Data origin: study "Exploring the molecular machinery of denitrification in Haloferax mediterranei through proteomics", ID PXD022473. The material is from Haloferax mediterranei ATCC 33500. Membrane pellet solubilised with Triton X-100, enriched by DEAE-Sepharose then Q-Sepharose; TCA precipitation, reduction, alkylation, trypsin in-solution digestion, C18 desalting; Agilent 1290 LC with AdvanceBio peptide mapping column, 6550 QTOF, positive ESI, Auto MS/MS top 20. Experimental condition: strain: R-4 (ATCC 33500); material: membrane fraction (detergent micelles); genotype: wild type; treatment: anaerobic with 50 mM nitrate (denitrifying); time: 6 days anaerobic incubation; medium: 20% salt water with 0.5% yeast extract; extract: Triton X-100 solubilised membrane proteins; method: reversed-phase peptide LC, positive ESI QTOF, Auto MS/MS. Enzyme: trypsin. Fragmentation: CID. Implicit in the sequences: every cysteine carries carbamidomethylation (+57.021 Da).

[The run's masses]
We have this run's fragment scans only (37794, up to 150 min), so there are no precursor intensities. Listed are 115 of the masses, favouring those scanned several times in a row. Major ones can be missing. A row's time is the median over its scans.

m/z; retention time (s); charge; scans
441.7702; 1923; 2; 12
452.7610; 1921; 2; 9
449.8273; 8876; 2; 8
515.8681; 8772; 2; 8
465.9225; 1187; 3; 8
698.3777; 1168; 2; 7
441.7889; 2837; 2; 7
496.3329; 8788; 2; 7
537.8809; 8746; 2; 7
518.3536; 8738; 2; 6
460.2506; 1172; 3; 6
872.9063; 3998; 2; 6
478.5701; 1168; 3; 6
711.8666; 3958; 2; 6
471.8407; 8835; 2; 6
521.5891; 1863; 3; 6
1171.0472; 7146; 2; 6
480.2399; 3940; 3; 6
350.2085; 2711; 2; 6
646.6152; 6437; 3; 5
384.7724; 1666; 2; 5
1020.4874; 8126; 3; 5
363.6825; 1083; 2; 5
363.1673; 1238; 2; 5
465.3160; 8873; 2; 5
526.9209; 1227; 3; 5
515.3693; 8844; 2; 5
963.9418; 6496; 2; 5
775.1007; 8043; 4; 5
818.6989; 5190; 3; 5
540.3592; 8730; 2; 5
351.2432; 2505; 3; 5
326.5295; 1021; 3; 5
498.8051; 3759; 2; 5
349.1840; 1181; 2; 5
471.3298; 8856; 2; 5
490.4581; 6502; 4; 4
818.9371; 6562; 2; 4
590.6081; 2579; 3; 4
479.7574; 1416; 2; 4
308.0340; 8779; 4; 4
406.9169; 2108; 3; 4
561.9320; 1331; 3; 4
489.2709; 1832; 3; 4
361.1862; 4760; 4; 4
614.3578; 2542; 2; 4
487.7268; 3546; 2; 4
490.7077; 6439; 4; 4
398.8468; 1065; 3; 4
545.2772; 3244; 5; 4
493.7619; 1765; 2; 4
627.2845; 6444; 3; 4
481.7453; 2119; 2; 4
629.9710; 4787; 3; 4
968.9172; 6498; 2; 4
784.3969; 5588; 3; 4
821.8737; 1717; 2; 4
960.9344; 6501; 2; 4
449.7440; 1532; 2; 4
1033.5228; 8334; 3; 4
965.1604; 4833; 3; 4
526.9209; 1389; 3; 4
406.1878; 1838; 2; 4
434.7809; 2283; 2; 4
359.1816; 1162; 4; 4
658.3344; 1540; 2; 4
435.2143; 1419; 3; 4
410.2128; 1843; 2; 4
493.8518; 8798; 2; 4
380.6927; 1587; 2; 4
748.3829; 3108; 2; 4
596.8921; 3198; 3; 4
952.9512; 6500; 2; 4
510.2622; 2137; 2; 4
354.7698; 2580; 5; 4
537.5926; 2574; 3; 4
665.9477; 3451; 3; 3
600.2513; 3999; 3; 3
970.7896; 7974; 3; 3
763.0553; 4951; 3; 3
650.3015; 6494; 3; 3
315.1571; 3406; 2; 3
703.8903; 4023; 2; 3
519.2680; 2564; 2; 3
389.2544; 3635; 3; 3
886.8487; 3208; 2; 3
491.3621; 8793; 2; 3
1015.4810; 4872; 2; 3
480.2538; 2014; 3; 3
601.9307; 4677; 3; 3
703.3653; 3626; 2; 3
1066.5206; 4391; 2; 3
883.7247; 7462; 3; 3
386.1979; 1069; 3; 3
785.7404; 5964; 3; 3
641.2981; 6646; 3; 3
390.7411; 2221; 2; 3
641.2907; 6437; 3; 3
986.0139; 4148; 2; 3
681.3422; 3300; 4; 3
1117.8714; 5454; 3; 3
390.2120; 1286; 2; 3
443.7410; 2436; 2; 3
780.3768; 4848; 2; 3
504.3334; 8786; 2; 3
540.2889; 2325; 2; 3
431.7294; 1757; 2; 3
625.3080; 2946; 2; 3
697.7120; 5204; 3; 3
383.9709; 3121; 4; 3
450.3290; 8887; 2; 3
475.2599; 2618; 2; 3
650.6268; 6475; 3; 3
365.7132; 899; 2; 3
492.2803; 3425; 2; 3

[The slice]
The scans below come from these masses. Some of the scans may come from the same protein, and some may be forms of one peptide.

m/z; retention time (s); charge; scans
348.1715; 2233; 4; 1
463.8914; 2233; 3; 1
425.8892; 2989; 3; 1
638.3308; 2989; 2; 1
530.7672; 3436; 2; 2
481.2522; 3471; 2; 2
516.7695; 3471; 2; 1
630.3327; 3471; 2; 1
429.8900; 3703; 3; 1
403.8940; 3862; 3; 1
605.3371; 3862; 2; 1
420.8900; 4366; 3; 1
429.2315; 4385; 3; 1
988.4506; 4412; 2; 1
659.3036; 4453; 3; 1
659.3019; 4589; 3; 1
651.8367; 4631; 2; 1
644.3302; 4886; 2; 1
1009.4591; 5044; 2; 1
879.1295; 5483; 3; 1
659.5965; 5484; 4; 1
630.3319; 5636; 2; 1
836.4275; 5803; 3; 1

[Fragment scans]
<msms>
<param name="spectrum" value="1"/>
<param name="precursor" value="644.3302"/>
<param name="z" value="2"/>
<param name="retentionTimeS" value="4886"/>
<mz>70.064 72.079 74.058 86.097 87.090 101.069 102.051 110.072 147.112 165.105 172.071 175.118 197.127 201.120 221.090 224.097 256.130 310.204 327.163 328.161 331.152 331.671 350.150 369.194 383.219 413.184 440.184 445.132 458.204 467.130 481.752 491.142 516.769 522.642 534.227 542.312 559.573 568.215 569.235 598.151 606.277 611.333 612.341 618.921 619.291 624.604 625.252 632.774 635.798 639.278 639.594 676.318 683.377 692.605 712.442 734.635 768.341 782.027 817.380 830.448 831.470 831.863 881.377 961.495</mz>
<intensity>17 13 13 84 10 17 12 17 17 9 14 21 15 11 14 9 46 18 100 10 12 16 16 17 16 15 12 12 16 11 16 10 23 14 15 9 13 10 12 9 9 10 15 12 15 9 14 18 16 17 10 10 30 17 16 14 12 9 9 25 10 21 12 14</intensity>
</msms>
Assignments: {"327.163": "b3", "86.097": "imm(L/I)", "256.130": "b2", "683.377": "y7", "830.448": "y8", "516.769": "y10^2", "110.072": "imm(H)", "147.112": "y1", "350.150": "internal AMF", "458.204": "b4", "612.341": "y6", "961.495": "y9", "72.079": "imm(V)", "676.318": "b6"}
Sequences that fit:
1) [Formyl]-NLAMFAAAVHSK 90%
Source protein: ABC transporter substrate-binding protein (oppA, I3R270)

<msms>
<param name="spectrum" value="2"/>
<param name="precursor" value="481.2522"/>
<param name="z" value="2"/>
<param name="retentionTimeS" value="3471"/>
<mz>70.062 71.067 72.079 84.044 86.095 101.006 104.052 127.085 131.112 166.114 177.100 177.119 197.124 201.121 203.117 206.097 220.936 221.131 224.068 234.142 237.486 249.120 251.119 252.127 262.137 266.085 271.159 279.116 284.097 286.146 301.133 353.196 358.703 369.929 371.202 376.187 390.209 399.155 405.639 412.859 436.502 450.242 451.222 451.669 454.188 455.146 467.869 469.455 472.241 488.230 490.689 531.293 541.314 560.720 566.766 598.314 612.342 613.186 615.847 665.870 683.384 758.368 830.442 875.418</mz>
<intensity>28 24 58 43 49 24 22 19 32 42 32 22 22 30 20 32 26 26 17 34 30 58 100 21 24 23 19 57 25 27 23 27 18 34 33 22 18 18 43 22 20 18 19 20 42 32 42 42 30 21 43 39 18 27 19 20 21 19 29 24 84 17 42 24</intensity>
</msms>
Compared with scan 1, this peptide measures about 326.16 Da lighter. The peaks in common include scan 1's y6, y7 and y8.
Assignments: {"251.119": "a2", "683.384": "y7", "72.079": "imm(V)", "279.116": "b2", "830.442": "y8", "234.142": "y2", "371.202": "y3", "472.241": "parent-H2O^2", "353.196": "y3-H2O", "104.052": "imm(M)", "612.342": "y6", "271.159": "y5^2", "541.314": "y5"}
Sequences that fit:
1) MFAAAVHSK 99%
Source protein: ABC transporter substrate-binding protein (oppA, I3R270)

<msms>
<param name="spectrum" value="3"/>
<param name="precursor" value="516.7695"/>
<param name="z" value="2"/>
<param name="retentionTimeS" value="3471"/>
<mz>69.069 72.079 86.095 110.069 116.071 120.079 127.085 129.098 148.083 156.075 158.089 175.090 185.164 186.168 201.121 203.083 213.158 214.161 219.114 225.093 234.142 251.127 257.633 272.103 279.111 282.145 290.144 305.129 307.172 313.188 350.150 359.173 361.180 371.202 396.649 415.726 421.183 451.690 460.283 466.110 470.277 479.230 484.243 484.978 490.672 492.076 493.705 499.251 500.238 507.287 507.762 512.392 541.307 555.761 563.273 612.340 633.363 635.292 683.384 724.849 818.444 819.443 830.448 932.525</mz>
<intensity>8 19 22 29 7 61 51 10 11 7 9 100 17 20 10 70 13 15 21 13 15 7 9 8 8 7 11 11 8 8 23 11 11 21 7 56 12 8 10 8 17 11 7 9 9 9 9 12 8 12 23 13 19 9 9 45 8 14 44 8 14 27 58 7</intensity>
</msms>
Against scan 2, the neutral mass is about 71.03 Da heavier. The peaks in common include scan 2's y2, y3, y5, y6, y7 and y8. Shifted by that mass: that scan's b2 to 350.150 (b3 here).
Assignments: {"175.090": "a2", "203.083": "b2", "120.079": "imm(F)", "830.448": "y8", "415.726": "y8^2", "612.340": "y6", "683.384": "y7", "110.069": "imm(H)", "350.150": "b3", "507.762": "parent-H2O^2", "371.202": "y3", "72.079": "imm(V)", "541.307": "y5", "470.277": "y4", "234.142": "y2", "421.183": "b4", "563.273": "b6"}
Sequences that fit:
1) AMFAAAVHSK 99%
Source protein: ABC transporter substrate-binding protein (oppA, I3R270)

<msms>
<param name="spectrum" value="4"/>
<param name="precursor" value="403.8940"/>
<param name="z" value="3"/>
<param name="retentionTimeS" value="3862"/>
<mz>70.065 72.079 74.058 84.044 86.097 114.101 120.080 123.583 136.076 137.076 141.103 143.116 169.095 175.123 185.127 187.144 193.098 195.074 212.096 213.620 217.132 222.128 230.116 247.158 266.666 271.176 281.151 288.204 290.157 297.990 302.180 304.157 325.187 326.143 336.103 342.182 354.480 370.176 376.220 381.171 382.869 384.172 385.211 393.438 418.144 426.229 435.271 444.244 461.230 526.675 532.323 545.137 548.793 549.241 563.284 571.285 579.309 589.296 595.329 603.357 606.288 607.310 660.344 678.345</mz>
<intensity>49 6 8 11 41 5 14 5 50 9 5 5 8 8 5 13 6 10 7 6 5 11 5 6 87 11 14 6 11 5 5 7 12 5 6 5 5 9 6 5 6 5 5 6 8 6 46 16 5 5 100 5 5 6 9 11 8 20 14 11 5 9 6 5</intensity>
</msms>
Assignments: {"532.323": "y4", "266.666": "y4^2", "136.076": "imm(Y)", "70.065": "imm(P)", "435.271": "y3", "86.097": "imm(L/I)", "589.296": "b5-H2O", "444.244": "b4", "120.080": "imm(F)", "187.144": "a2", "325.187": "b3-H2O", "271.176": "y2-NH3", "603.357": "y5", "84.044": "imm(Q-NH3)", "607.310": "b5", "579.309": "a5", "426.229": "b4-H2O", "288.204": "y2", "230.116": "internal TQ", "678.345": "b6", "548.793": "y9^2", "302.180": "y5^2"}
Sequences that fit:
1) LTQTYAPFLR 99%
Source protein: ABC transporter substrate-binding protein (oppA, I3R270)

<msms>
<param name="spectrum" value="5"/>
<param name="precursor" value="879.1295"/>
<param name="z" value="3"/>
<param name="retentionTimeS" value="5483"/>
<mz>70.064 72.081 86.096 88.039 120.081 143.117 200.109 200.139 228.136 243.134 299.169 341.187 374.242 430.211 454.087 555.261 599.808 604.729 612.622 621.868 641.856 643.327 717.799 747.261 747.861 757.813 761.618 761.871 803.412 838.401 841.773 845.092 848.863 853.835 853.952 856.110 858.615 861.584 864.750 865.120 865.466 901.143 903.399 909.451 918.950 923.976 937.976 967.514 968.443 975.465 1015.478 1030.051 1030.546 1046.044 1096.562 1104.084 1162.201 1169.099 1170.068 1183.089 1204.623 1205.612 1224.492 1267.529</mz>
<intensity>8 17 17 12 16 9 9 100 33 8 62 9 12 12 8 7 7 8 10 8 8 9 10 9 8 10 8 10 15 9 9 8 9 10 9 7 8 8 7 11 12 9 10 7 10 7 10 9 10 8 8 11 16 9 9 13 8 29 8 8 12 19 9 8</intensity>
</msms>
Assignments: {"200.139": "a2", "299.169": "b3", "228.136": "b2", "1169.099": "y21^2", "86.096": "imm(L/I)", "72.081": "imm(V)", "120.081": "imm(F)", "1030.546": "y19^2 13C", "1204.623": "y22^2", "430.211": "b4", "1030.051": "y19^2", "967.514": "y8", "1096.562": "y9", "243.134": "internal IE"}
Sequences that fit:
1) NLAMFAAAVHSK[Carbamyl]AAIEEYGTELKK 30%
2) something unlisted 70%
Source protein: ABC transporter substrate-binding protein (oppA, I3R270), if the peptide is right

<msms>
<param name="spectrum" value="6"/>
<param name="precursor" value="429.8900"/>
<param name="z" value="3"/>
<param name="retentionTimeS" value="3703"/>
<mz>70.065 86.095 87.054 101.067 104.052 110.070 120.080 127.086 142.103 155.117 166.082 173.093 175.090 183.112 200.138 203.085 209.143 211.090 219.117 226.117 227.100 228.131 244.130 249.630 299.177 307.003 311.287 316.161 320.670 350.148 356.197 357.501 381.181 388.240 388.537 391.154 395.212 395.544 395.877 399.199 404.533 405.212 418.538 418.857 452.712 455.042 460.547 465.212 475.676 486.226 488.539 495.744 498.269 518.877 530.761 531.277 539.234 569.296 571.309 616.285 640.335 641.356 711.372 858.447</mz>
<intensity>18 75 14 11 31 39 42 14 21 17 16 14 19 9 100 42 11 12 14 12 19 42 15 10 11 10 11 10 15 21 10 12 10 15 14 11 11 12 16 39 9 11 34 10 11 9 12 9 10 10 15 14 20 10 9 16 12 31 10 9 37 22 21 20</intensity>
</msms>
Assignments: {"200.138": "a2", "86.095": "imm(L/I)", "120.080": "imm(F)", "228.131": "b2", "203.085": "internal AM", "110.070": "imm(H)", "399.199": "y3", "640.335": "y6", "104.052": "imm(M)", "569.296": "y5", "711.372": "y7", "350.148": "internal AMF", "858.447": "y8", "498.269": "y4", "175.090": "internal AM-CO", "320.670": "y6^2", "244.130": "y2-H2O", "87.054": "a1", "299.177": "b3", "356.197": "y7^2", "381.181": "y3-H2O", "530.761": "y10^2"}
Sequences that fit:
1) NLAMFAAAVHS[Formyl]K 65%
2) NLAMFAAAVHSK[Formyl] 25%
Source protein: ABC transporter substrate-binding protein (oppA, I3R270)

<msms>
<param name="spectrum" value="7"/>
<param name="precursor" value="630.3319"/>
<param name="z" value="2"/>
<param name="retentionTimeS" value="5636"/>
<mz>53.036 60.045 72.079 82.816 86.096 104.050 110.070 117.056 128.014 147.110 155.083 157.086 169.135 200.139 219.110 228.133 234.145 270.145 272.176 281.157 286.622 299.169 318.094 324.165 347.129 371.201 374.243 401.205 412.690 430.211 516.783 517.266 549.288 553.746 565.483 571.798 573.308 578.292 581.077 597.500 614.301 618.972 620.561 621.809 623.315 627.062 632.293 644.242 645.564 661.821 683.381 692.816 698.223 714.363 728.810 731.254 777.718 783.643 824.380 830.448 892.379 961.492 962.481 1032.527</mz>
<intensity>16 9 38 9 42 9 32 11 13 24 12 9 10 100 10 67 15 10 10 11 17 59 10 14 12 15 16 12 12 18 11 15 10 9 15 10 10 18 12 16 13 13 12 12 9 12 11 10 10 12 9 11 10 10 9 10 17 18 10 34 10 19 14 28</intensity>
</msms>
Against scan 1, this peptide measures about 28.00 Da lighter. The peaks in common include that scan's y7, y8 and y9. Moved by the same mass: scan 1's b2 to 228.133, b3 to 299.169, b4 to 430.211.
Assignments: {"200.139": "a2", "228.133": "b2", "299.169": "b3", "86.096": "imm(L/I)", "72.079": "imm(V)", "830.448": "y8", "110.070": "imm(H)", "1032.527": "y10", "961.492": "y9", "430.211": "b4", "371.201": "y3", "234.145": "y2", "324.165": "internal VHS", "621.809": "parent-NH3^2", "281.157": "b3-H2O", "573.308": "y11^2", "219.110": "internal FA", "104.050": "imm(M)", "60.045": "imm(S)", "683.381": "y7"}
Sequences that fit:
1) NLAMFAAAVHSK 99%
Source protein: ABC transporter substrate-binding protein (oppA, I3R270)

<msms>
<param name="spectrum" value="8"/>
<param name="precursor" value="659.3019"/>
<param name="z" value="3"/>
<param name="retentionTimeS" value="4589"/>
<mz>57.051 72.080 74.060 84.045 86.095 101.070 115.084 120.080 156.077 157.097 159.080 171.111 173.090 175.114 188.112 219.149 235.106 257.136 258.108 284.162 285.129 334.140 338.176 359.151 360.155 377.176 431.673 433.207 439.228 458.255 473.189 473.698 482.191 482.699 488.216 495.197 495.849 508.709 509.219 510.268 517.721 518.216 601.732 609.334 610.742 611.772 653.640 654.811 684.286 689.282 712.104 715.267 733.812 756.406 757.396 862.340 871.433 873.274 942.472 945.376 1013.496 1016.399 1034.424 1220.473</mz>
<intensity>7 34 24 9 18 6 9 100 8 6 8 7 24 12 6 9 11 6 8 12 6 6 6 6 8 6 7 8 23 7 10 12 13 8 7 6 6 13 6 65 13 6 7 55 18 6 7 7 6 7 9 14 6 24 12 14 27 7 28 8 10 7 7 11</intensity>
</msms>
Assignments: {"120.080": "imm(F)", "510.268": "y4", "609.334": "y5", "72.080": "imm(V)", "942.472": "y8", "871.433": "y7", "74.060": "imm(T)", "756.406": "y6", "439.228": "y3", "610.742": "b11^2", "862.340": "b7", "715.267": "b6", "482.191": "b8^2", "517.721": "b9^2", "508.709": "b9-H2O^2", "1220.473": "b11", "1013.496": "y9", "473.189": "b8-H2O^2", "84.045": "imm(E-H2O)", "433.207": "internal ADFV", "258.108": "internal AAD", "945.376": "b8-H2O", "601.732": "b11-H2O^2", "1034.424": "b9", "431.673": "b7^2", "1016.399": "b9-H2O", "171.111": "internal VA", "338.176": "y2", "257.136": "a2", "334.140": "internal ADF", "733.812": "b13^2", "684.286": "b12^2"}
Sequences that fit:
1) FHN[Deamidated]GEEFTAADFVATYR 95%
Source protein: ABC transporter substrate-binding protein (oppA, I3R270)

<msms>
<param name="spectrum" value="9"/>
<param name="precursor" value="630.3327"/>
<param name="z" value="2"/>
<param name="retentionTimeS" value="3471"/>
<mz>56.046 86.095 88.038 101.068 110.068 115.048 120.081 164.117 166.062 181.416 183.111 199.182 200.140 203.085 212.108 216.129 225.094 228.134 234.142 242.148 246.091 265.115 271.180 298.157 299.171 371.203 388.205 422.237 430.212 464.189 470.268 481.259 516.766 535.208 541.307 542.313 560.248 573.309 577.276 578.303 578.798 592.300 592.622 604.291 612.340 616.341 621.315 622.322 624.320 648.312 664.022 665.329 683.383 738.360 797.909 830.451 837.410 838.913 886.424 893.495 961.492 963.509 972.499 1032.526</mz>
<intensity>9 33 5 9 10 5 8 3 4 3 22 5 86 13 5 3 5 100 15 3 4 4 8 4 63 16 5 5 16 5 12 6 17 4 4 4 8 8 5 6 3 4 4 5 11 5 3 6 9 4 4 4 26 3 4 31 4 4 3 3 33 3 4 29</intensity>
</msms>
Same precursor as scan 7, but 36 min earlier. The peaks in common include that scan's b4, y2, y3, y7, y8, y9, y10 and y11^2.
Assignments: {"228.134": "b2", "200.140": "a2", "299.171": "b3", "961.492": "y9", "86.095": "imm(L/I)", "830.451": "y8", "1032.526": "y10", "683.383": "y7", "516.766": "y10^2", "430.212": "b4", "371.203": "y3", "234.142": "y2", "203.085": "internal AM", "470.268": "y4", "612.340": "y6", "110.068": "imm(H)", "120.081": "imm(F)", "560.248": "b5-NH3", "573.309": "y11^2", "271.180": "a3", "577.276": "b5", "648.312": "b6", "541.307": "y5", "621.315": "parent-H2O^2", "242.148": "internal AAV"}
Sequences that fit:
1) NLAMFAAAVHSK 99%
Source protein: ABC transporter substrate-binding protein (oppA, I3R270)

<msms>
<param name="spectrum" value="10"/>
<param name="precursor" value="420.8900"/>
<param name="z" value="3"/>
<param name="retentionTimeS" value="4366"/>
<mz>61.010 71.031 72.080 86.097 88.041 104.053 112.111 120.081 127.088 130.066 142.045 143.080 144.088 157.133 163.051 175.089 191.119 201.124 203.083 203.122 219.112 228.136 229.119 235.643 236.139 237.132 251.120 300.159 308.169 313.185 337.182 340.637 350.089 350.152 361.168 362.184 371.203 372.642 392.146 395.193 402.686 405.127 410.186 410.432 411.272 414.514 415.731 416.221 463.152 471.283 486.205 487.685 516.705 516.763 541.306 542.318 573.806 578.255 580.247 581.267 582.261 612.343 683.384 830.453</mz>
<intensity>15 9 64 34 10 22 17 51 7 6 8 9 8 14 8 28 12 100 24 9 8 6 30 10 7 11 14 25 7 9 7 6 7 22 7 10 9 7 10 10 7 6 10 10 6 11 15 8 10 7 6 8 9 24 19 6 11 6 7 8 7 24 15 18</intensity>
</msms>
Against scan 9, this peptide measures about 1.00 Da heavier. Shared peaks include scan 9's y3, y5, y6, y7, y8 and y10^2.
Assignments: {"201.124": "a2", "72.080": "imm(V)", "120.081": "imm(F)", "86.097": "imm(L/I)", "229.119": "b2", "175.089": "internal AM-CO", "300.159": "b3", "612.343": "y6", "203.083": "internal AM", "516.763": "y10^2", "350.152": "internal AMF", "104.053": "imm(M)", "541.306": "y5", "830.453": "y8", "415.731": "y8^2", "683.384": "y7", "191.119": "internal FA-CO", "235.643": "y4^2", "313.185": "internal AAAV", "143.080": "internal AA", "371.203": "y3", "219.112": "internal FA", "308.169": "internal AVH", "578.255": "b5"}
Sequences that fit:
1) N[Deamidated]LAMFAAAVHSK 75%
2) NLAMFAAAVHSK at M+1 10%
3) something unlisted 15%
Source protein: ABC transporter substrate-binding protein (oppA, I3R270)

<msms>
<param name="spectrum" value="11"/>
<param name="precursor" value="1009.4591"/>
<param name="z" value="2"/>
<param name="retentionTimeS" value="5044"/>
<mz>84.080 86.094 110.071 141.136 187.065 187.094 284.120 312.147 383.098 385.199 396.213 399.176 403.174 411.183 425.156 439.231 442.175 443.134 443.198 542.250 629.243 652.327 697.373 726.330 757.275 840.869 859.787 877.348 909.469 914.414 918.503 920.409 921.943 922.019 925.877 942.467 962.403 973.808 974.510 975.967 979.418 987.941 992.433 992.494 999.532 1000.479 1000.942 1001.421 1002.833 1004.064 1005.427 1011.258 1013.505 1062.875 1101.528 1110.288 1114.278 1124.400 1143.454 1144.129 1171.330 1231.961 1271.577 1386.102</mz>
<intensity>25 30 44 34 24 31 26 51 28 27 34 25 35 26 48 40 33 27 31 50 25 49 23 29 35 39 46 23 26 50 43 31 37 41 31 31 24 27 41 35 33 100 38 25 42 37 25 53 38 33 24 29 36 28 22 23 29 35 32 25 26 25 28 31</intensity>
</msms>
Assignments: {"914.414": "y16^2", "425.156": "b3-NH3", "110.071": "imm(H)", "439.231": "y3", "840.869": "b15^2", "1013.505": "y9", "757.275": "b6", "442.175": "b3", "942.467": "y8", "1000.942": "parent-NH3^2"}
Sequences that fit:
1) [Carbamyl]-FHNGEEFTAADFVATYR 25%
2) something unlisted 75%
Source protein: ABC transporter substrate-binding protein (oppA, I3R270), if the peptide is right

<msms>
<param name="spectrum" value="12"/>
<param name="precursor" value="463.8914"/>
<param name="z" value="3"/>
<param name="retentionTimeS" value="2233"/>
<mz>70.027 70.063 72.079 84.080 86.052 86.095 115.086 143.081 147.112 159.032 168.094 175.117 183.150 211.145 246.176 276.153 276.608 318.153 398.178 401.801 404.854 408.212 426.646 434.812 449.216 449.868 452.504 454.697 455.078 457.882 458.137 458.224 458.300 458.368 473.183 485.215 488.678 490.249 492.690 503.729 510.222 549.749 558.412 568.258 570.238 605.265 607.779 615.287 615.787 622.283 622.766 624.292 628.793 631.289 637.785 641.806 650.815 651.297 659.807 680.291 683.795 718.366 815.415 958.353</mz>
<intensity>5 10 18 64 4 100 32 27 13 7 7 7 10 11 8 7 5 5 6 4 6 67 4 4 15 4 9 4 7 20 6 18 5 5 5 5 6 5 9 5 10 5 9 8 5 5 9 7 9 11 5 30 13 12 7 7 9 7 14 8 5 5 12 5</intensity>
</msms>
Assignments: nothing assigned
Sequences that fit: no confident match

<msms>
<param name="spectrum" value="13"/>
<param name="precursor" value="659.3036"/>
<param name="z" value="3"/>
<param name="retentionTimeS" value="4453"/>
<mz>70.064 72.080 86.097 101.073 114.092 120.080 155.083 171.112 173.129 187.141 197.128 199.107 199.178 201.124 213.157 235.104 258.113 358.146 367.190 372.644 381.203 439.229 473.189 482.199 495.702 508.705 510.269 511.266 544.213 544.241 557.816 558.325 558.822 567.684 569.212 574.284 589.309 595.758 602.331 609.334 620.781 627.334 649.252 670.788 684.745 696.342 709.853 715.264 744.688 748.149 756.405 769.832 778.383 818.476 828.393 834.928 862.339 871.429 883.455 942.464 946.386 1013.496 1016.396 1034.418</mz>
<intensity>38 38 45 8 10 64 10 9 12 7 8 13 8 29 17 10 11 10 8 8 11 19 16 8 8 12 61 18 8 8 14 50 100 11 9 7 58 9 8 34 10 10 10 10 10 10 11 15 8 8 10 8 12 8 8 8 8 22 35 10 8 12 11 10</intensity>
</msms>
Same precursor as scan 8, but 2 min earlier. The peaks in common include scan 8's b9, y3, y4, y5, y6, y7, y8 and y9.
Assignments: {"120.080": "imm(F)", "510.269": "y4", "72.080": "imm(V)", "609.334": "y5", "871.429": "y7", "439.229": "y3", "473.189": "b8-H2O^2", "715.264": "b6", "508.705": "b9-H2O^2", "1013.496": "y9", "1016.396": "b9-H2O", "1034.418": "b9", "942.464": "y8", "756.405": "y6", "482.199": "b8^2", "862.339": "b7"}
Sequences that fit:
1) FHN[Deamidated]GEEFTAADFVATYR 90%
Source protein: ABC transporter substrate-binding protein (oppA, I3R270)

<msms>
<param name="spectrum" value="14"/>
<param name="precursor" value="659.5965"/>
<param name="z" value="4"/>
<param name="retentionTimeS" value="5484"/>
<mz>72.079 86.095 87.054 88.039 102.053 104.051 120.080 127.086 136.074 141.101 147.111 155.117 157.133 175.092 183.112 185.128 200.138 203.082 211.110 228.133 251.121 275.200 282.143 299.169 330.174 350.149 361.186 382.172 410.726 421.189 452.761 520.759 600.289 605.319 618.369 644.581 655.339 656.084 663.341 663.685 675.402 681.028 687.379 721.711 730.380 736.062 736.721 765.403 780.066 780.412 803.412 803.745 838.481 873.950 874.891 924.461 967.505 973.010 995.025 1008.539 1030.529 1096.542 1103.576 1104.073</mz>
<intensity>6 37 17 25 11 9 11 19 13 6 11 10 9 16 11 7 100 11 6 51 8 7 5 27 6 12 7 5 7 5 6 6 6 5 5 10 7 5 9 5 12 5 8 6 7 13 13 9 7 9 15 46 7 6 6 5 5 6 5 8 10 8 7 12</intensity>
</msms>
Assignments: {"200.138": "a2", "228.133": "b2", "86.095": "imm(L/I)", "299.169": "b3", "87.054": "a1", "803.412": "y22^3", "136.074": "imm(Y)", "1104.073": "y20^2 13C", "675.402": "y6", "350.149": "internal AMF", "147.111": "y1", "203.082": "internal AM", "120.080": "imm(F)", "663.341": "y18^3", "104.051": "imm(M)", "157.133": "internal LA-CO", "1096.542": "y9", "655.339": "parent-NH3^4", "185.128": "internal LA", "410.726": "y7-H2O^2", "1103.576": "y20^2", "361.186": "internal FAAA", "72.079": "imm(V)", "873.950": "y15^2", "211.110": "b2-NH3", "330.174": "internal SK[Carbamyl]A", "421.189": "internal AMFA", "282.143": "b3-NH3", "967.505": "y8", "605.319": "y10^2"}
Sequences that fit:
1) NLAMFAAAVHSK[Carbamyl]AAIEEYGTELKK 30%
2) something unlisted 70%
Source protein: ABC transporter substrate-binding protein (oppA, I3R270), if the peptide is right

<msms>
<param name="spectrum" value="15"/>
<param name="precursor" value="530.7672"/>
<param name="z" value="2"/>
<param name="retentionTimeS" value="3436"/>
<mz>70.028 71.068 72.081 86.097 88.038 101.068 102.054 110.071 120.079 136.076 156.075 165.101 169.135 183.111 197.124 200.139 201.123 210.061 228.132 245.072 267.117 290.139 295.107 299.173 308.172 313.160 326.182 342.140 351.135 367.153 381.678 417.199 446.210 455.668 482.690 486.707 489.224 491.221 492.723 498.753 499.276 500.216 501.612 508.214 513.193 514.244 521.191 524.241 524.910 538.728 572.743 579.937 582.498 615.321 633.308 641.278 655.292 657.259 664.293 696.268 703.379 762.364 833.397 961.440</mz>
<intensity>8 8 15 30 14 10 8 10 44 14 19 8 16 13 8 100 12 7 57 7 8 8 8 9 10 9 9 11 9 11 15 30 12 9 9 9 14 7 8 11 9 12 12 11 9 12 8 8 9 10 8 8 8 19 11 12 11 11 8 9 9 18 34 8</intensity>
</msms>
Relative to scan 7, this peptide measures about 199.13 Da lighter. Recurring here: scan 7's b2 and b3. Shifted by that mass: that scan's y9 to 762.364 (y7 here), y10 to 833.397 (y8 here).
Assignments: {"200.139": "a2", "228.132": "b2", "120.079": "imm(F)", "833.397": "y8", "417.199": "y8^2", "86.097": "imm(L/I)", "156.075": "y1", "615.321": "y6", "762.364": "y7", "381.678": "y7^2", "72.081": "imm(V)", "446.210": "b4", "110.071": "imm(H)", "308.172": "y6^2", "299.173": "b3", "326.182": "y3"}
Sequences that fit:
1) NLAM[Oxidation]FAAAVH 95%
Source protein: ABC transporter substrate-binding protein (oppA, I3R270)

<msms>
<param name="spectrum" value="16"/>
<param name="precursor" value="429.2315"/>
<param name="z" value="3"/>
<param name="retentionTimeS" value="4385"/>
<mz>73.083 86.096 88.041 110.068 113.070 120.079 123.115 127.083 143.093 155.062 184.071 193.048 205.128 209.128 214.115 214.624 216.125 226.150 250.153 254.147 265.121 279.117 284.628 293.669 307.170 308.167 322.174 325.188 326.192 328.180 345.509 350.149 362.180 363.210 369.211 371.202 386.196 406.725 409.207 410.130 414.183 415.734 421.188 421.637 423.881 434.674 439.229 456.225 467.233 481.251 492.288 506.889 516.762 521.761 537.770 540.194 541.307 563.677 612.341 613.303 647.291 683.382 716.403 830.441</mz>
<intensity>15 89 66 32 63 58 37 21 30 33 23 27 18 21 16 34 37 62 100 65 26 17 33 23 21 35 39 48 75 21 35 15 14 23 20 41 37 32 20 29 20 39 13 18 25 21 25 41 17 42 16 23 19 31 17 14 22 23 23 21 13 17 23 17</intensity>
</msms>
Against scan 9, the neutral mass is about 26.02 Da heavier. Shared peaks include that scan's y3, y5, y6, y7, y8 and y10^2. Shifted by that mass: scan 9's b3 to 325.188, b4 to 456.225.
Assignments: {"86.096": "imm(L/I)", "254.147": "b2", "113.070": "a1", "120.079": "imm(F)", "325.188": "b3", "481.251": "y9^2", "456.225": "b4", "371.202": "y3", "415.734": "y8^2", "110.068": "imm(H)", "406.725": "y8-H2O^2", "612.341": "y6", "541.307": "y5", "516.762": "y10^2", "830.441": "y8", "683.382": "y7", "350.149": "internal AMF", "421.188": "internal AMFA"}
Sequences that fit:
1) [Delta:H(2)C(2)]-NLAMFAAAVHSK 80%
2) something unlisted 20%
Source protein: ABC transporter substrate-binding protein (oppA, I3R270), if the peptide is right

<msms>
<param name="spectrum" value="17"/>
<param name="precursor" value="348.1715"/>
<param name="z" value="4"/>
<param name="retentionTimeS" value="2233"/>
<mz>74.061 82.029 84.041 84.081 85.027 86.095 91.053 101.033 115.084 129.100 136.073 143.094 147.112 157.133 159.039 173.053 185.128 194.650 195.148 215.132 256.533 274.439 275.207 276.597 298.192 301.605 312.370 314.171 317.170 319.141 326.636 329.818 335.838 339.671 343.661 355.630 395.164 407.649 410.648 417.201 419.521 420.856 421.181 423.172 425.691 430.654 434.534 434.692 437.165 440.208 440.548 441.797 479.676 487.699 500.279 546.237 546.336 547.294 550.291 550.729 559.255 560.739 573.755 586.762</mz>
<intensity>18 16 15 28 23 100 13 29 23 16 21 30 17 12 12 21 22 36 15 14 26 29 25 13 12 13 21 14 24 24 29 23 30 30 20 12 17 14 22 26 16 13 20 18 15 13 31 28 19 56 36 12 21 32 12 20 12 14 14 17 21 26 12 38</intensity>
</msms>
Assignments: nothing assigned
Sequences that fit: no confident match

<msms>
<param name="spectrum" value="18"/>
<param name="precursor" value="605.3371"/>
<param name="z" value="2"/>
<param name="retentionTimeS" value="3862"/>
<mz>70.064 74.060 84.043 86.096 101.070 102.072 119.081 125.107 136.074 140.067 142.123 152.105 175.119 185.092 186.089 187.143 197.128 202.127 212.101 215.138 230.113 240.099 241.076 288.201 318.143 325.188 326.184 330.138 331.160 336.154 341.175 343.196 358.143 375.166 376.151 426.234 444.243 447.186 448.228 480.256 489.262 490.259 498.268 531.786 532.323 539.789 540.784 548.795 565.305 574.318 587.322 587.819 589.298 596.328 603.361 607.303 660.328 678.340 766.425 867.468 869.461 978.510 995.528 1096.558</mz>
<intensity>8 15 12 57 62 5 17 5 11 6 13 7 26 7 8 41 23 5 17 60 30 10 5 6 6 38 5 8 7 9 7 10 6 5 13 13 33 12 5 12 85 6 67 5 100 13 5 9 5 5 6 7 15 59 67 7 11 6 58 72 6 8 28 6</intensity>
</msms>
Same neutral mass as scan 4, at another charge and at about the same time. The peaks in common include that scan's b4, b5, b6, y2, y4, y5 and y9^2.
Assignments: {"532.323": "y4", "489.262": "y8-H2O^2", "867.468": "y7", "603.361": "y5", "498.268": "y8^2", "101.070": "imm(Q)", "215.138": "b2", "596.328": "parent-H2O^2", "766.425": "y6", "86.096": "imm(L/I)", "187.143": "a2", "325.188": "b3-H2O", "444.243": "b4", "230.113": "internal TQ", "995.528": "y8", "175.119": "y1", "197.128": "b2-H2O", "212.101": "internal TQ-H2O", "589.298": "b5-H2O", "74.060": "imm(T)", "426.234": "b4-H2O", "539.789": "y9-H2O^2", "84.043": "imm(Q-NH3)", "136.074": "imm(Y)", "660.328": "b6-H2O", "343.196": "b3", "548.795": "y9^2", "336.154": "internal TYA", "70.064": "imm(P)", "978.510": "y8-NH3", "607.303": "b5", "331.160": "internal TQT", "1096.558": "y9", "678.340": "b6", "288.201": "y2", "318.143": "internal TYA-H2O"}
Sequences that fit:
1) LTQTYAPFLR 99%
Source protein: ABC transporter substrate-binding protein (oppA, I3R270)

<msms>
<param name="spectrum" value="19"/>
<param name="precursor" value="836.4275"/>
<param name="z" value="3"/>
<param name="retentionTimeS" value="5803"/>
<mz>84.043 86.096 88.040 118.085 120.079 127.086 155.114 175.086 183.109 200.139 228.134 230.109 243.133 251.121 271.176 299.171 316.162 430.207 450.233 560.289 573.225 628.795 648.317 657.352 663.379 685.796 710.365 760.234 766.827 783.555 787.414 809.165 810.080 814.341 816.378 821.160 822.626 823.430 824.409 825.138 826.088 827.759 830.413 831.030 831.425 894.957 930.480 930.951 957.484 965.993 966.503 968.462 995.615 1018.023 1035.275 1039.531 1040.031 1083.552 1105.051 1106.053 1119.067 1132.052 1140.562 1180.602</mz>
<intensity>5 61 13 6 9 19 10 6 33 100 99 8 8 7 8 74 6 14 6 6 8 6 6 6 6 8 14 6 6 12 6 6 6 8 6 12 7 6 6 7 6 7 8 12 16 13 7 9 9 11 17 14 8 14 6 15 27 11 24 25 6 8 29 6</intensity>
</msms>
Assignments: {"200.139": "a2", "228.134": "b2", "299.171": "b3", "86.096": "imm(L/I)", "1140.562": "y21^2", "1040.031": "y19^2 13C", "1105.051": "y20^2", "966.503": "y18^2 13C", "1039.531": "y19^2", "968.462": "y8", "710.365": "y6", "430.207": "b4", "894.957": "y16^2", "965.993": "y18^2", "120.079": "imm(F)", "957.484": "y18-NH3^2", "271.176": "a3", "243.133": "internal IE", "1132.052": "y21-NH3^2", "830.413": "parent-H2O^3", "930.480": "y17^2", "648.317": "b6", "84.043": "imm(E-H2O)"}
Sequences that fit:
1) NLAMFAAAVHSK[Carbamyl]AAIEEYGTELK 30%
2) something unlisted 70%
Source protein: ABC transporter substrate-binding protein (oppA, I3R270), if the peptide is right

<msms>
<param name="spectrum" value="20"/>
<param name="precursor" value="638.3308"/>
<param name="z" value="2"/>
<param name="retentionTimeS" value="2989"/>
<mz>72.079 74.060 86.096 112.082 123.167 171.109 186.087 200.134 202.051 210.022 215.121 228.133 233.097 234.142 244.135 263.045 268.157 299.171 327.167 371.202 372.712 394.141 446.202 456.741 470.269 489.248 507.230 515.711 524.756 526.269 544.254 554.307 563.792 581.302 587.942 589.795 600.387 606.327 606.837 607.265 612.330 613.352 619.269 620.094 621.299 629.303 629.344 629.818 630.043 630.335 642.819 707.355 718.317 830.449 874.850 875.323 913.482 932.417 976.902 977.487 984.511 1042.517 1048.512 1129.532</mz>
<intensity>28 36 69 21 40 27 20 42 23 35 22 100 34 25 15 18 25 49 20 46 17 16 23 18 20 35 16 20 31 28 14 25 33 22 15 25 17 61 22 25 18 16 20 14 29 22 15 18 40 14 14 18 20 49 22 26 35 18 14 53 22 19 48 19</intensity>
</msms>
Against scan 9, this peptide measures about 16.00 Da heavier. The peaks in common include that scan's b2, b3, y2, y3, y4, y6 and y8. Shifted by that mass, divided by the ion's charge: that scan's b4 to 446.202, y9 to 977.487, y10 to 1048.512, y10^2 to 524.756, y11^2 to 581.302.
Assignments: {"228.133": "b2", "86.096": "imm(L/I)", "606.327": "parent-CH4SO^2", "977.487": "y9", "299.171": "b3", "830.449": "y8", "1048.512": "y10", "371.202": "y3", "200.134": "a2", "489.248": "y9^2", "913.482": "y9-CH4SO", "524.756": "y10^2", "72.079": "imm(V)", "234.142": "y2", "446.202": "b4", "581.302": "y11^2", "718.317": "b7-NH3", "470.269": "y4", "1042.517": "b10", "1129.532": "b11", "629.818": "parent-NH3^2", "612.330": "y6"}
Sequences that fit:
1) NLAM[Oxidation]FAAAVHSK 99%
Source protein: ABC transporter substrate-binding protein (oppA, I3R270)

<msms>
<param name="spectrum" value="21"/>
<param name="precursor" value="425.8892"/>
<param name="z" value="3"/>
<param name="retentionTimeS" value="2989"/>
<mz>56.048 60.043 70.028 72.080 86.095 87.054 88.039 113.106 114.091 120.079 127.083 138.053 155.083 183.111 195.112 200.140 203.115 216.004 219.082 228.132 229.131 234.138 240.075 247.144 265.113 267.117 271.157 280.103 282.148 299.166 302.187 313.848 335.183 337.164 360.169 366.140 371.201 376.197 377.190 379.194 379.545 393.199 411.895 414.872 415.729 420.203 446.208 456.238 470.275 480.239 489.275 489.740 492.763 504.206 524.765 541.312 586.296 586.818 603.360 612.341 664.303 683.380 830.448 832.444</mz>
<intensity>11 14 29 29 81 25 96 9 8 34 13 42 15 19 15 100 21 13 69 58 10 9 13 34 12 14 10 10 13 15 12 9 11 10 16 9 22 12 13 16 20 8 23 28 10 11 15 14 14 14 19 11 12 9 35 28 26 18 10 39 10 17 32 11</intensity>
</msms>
Same neutral mass as scan 20, at another charge and at about the same time. The peaks in common include scan 20's b2, b3, b4, y3, y4, y6, y8 and y10^2.
Assignments: {"200.140": "a2", "86.095": "imm(L/I)", "228.132": "b2", "612.341": "y6", "524.765": "y10^2", "120.079": "imm(F)", "830.448": "y8", "72.080": "imm(V)", "541.312": "y5", "87.054": "a1", "371.201": "y3", "683.380": "y7", "299.166": "b3", "446.208": "b4", "60.043": "imm(S)", "480.239": "y9-H2O^2", "470.275": "y4", "282.148": "b3-NH3", "492.763": "y10-CH4SO^2", "420.203": "parent-NH3^3", "271.157": "y5^2", "415.729": "y8^2", "664.303": "b6"}
Sequences that fit:
1) NLAM[Oxidation]FAAAVHSK 99%
Source protein: ABC transporter substrate-binding protein (oppA, I3R270)

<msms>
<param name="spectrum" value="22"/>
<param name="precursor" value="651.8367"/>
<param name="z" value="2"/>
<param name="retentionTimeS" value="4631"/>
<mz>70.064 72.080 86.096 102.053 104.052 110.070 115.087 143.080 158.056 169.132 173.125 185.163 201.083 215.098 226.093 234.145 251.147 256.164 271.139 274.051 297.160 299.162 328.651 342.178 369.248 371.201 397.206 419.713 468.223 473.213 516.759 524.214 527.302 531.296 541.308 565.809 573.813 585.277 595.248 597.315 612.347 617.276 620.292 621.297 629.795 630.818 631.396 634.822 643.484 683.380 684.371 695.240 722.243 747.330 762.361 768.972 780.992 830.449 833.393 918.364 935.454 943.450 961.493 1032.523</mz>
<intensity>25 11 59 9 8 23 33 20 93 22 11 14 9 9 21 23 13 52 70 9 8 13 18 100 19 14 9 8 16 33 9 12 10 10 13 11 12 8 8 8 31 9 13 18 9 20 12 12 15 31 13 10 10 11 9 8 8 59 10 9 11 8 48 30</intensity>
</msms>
Compared with scan 9, the neutral mass is about 43.01 Da heavier. Shared peaks include that scan's y3, y5, y6, y7, y8, y9, y10 and y10^2. Shifted by that mass: scan 9's b2 to 271.139, b3 to 342.178, b4 to 473.213, b5 to 620.292.
Assignments: {"342.178": "b3", "158.056": "b1", "271.139": "b2", "830.449": "y8", "86.096": "imm(L/I)", "961.493": "y9", "115.087": "internal AA-CO", "473.213": "b4", "683.380": "y7", "612.347": "y6", "1032.523": "y10", "110.070": "imm(H)", "234.145": "y2", "143.080": "internal AA", "371.201": "y3", "620.292": "b5", "541.308": "y5", "72.080": "imm(V)", "833.393": "b8", "762.361": "b7", "516.759": "y10^2", "104.052": "imm(M)"}
Sequences that fit:
1) [Carbamyl]-NLAMFAAAVHSK 90%
Source protein: ABC transporter substrate-binding protein (oppA, I3R270)

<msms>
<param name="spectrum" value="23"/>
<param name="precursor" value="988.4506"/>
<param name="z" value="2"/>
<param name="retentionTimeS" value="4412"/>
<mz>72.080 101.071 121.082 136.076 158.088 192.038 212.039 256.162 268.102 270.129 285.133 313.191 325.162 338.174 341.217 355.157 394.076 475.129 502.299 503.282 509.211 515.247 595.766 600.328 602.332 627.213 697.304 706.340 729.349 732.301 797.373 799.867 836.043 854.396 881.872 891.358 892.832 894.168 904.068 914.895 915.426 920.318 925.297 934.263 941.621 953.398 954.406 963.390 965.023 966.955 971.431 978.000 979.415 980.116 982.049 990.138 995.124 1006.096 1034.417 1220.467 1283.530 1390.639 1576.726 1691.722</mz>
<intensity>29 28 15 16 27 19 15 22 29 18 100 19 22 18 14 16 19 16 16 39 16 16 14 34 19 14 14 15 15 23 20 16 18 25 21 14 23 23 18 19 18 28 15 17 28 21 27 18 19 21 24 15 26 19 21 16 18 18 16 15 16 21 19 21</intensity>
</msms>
Same neutral mass as scan 8, at another charge, but 3 min earlier. Shared peaks include that scan's b9, b11 and y2.
Assignments: {"285.133": "b2", "72.080": "imm(V)", "158.088": "y1-NH3", "979.415": "parent-H2O^2", "854.396": "y7-NH3", "1390.639": "y12", "1691.722": "y15", "1576.726": "y14", "914.895": "y16^2", "963.390": "b8", "338.174": "y2", "136.076": "imm(Y)", "1034.417": "b9", "1220.467": "b11"}
Sequences that fit:
1) FHN[Deamidated]GEEFTAADFVATYR 65%
2) something unlisted 35%
Source protein: ABC transporter substrate-binding protein (oppA, I3R270), if the peptide is right

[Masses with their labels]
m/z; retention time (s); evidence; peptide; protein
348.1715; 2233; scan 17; not assigned; -
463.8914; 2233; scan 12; not assigned; -
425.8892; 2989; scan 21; NLAM[Oxidation]FAAAVHSK; oppA
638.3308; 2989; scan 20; NLAM[Oxidation]FAAAVHSK; oppA
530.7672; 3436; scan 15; NLAM[Oxidation]FAAAVH; oppA
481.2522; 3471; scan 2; MFAAAVHSK; oppA
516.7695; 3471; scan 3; AMFAAAVHSK; oppA
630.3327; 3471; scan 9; NLAMFAAAVHSK; oppA
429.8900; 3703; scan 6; NLAMFAAAVHS[Formyl]K (site uncertain); oppA
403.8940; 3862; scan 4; LTQTYAPFLR; oppA
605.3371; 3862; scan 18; LTQTYAPFLR; oppA
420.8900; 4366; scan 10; N[Deamidated]LAMFAAAVHSK (uncertain); oppA
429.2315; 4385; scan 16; [Delta:H(2)C(2)]-NLAMFAAAVHSK (uncertain); oppA, if the peptide is right
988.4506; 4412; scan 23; FHN[Deamidated]GEEFTAADFVATYR (uncertain); oppA, if the peptide is right
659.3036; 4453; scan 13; FHN[Deamidated]GEEFTAADFVATYR; oppA
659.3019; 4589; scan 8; FHN[Deamidated]GEEFTAADFVATYR; oppA
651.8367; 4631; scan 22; [Carbamyl]-NLAMFAAAVHSK; oppA
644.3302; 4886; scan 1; [Formyl]-NLAMFAAAVHSK; oppA
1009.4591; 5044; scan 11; [Carbamyl]-FHNGEEFTAADFVATYR (only a guess); oppA, if the peptide is right
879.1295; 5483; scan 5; NLAMFAAAVHSK[Carbamyl]AAIEEYGTELKK (only a guess); oppA, if the peptide is right
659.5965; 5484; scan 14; NLAMFAAAVHSK[Carbamyl]AAIEEYGTELKK (only a guess); oppA, if the peptide is right
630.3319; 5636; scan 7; NLAMFAAAVHSK; oppA
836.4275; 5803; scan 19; NLAMFAAAVHSK[Carbamyl]AAIEEYGTELK (only a guess); oppA, if the peptide is right

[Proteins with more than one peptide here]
- Scans 1, 2, 3, 4, 6, 7, 8, 9, 10, 13, 15, 18, 20, 21 and 22: 6 peptides of ABC transporter substrate-binding protein (oppA, I3R270). These scans cover residues 131-147 and 190-211 of its 572 residues. Scans 5, 11, 14, 16, 19 and 23 may belong here too.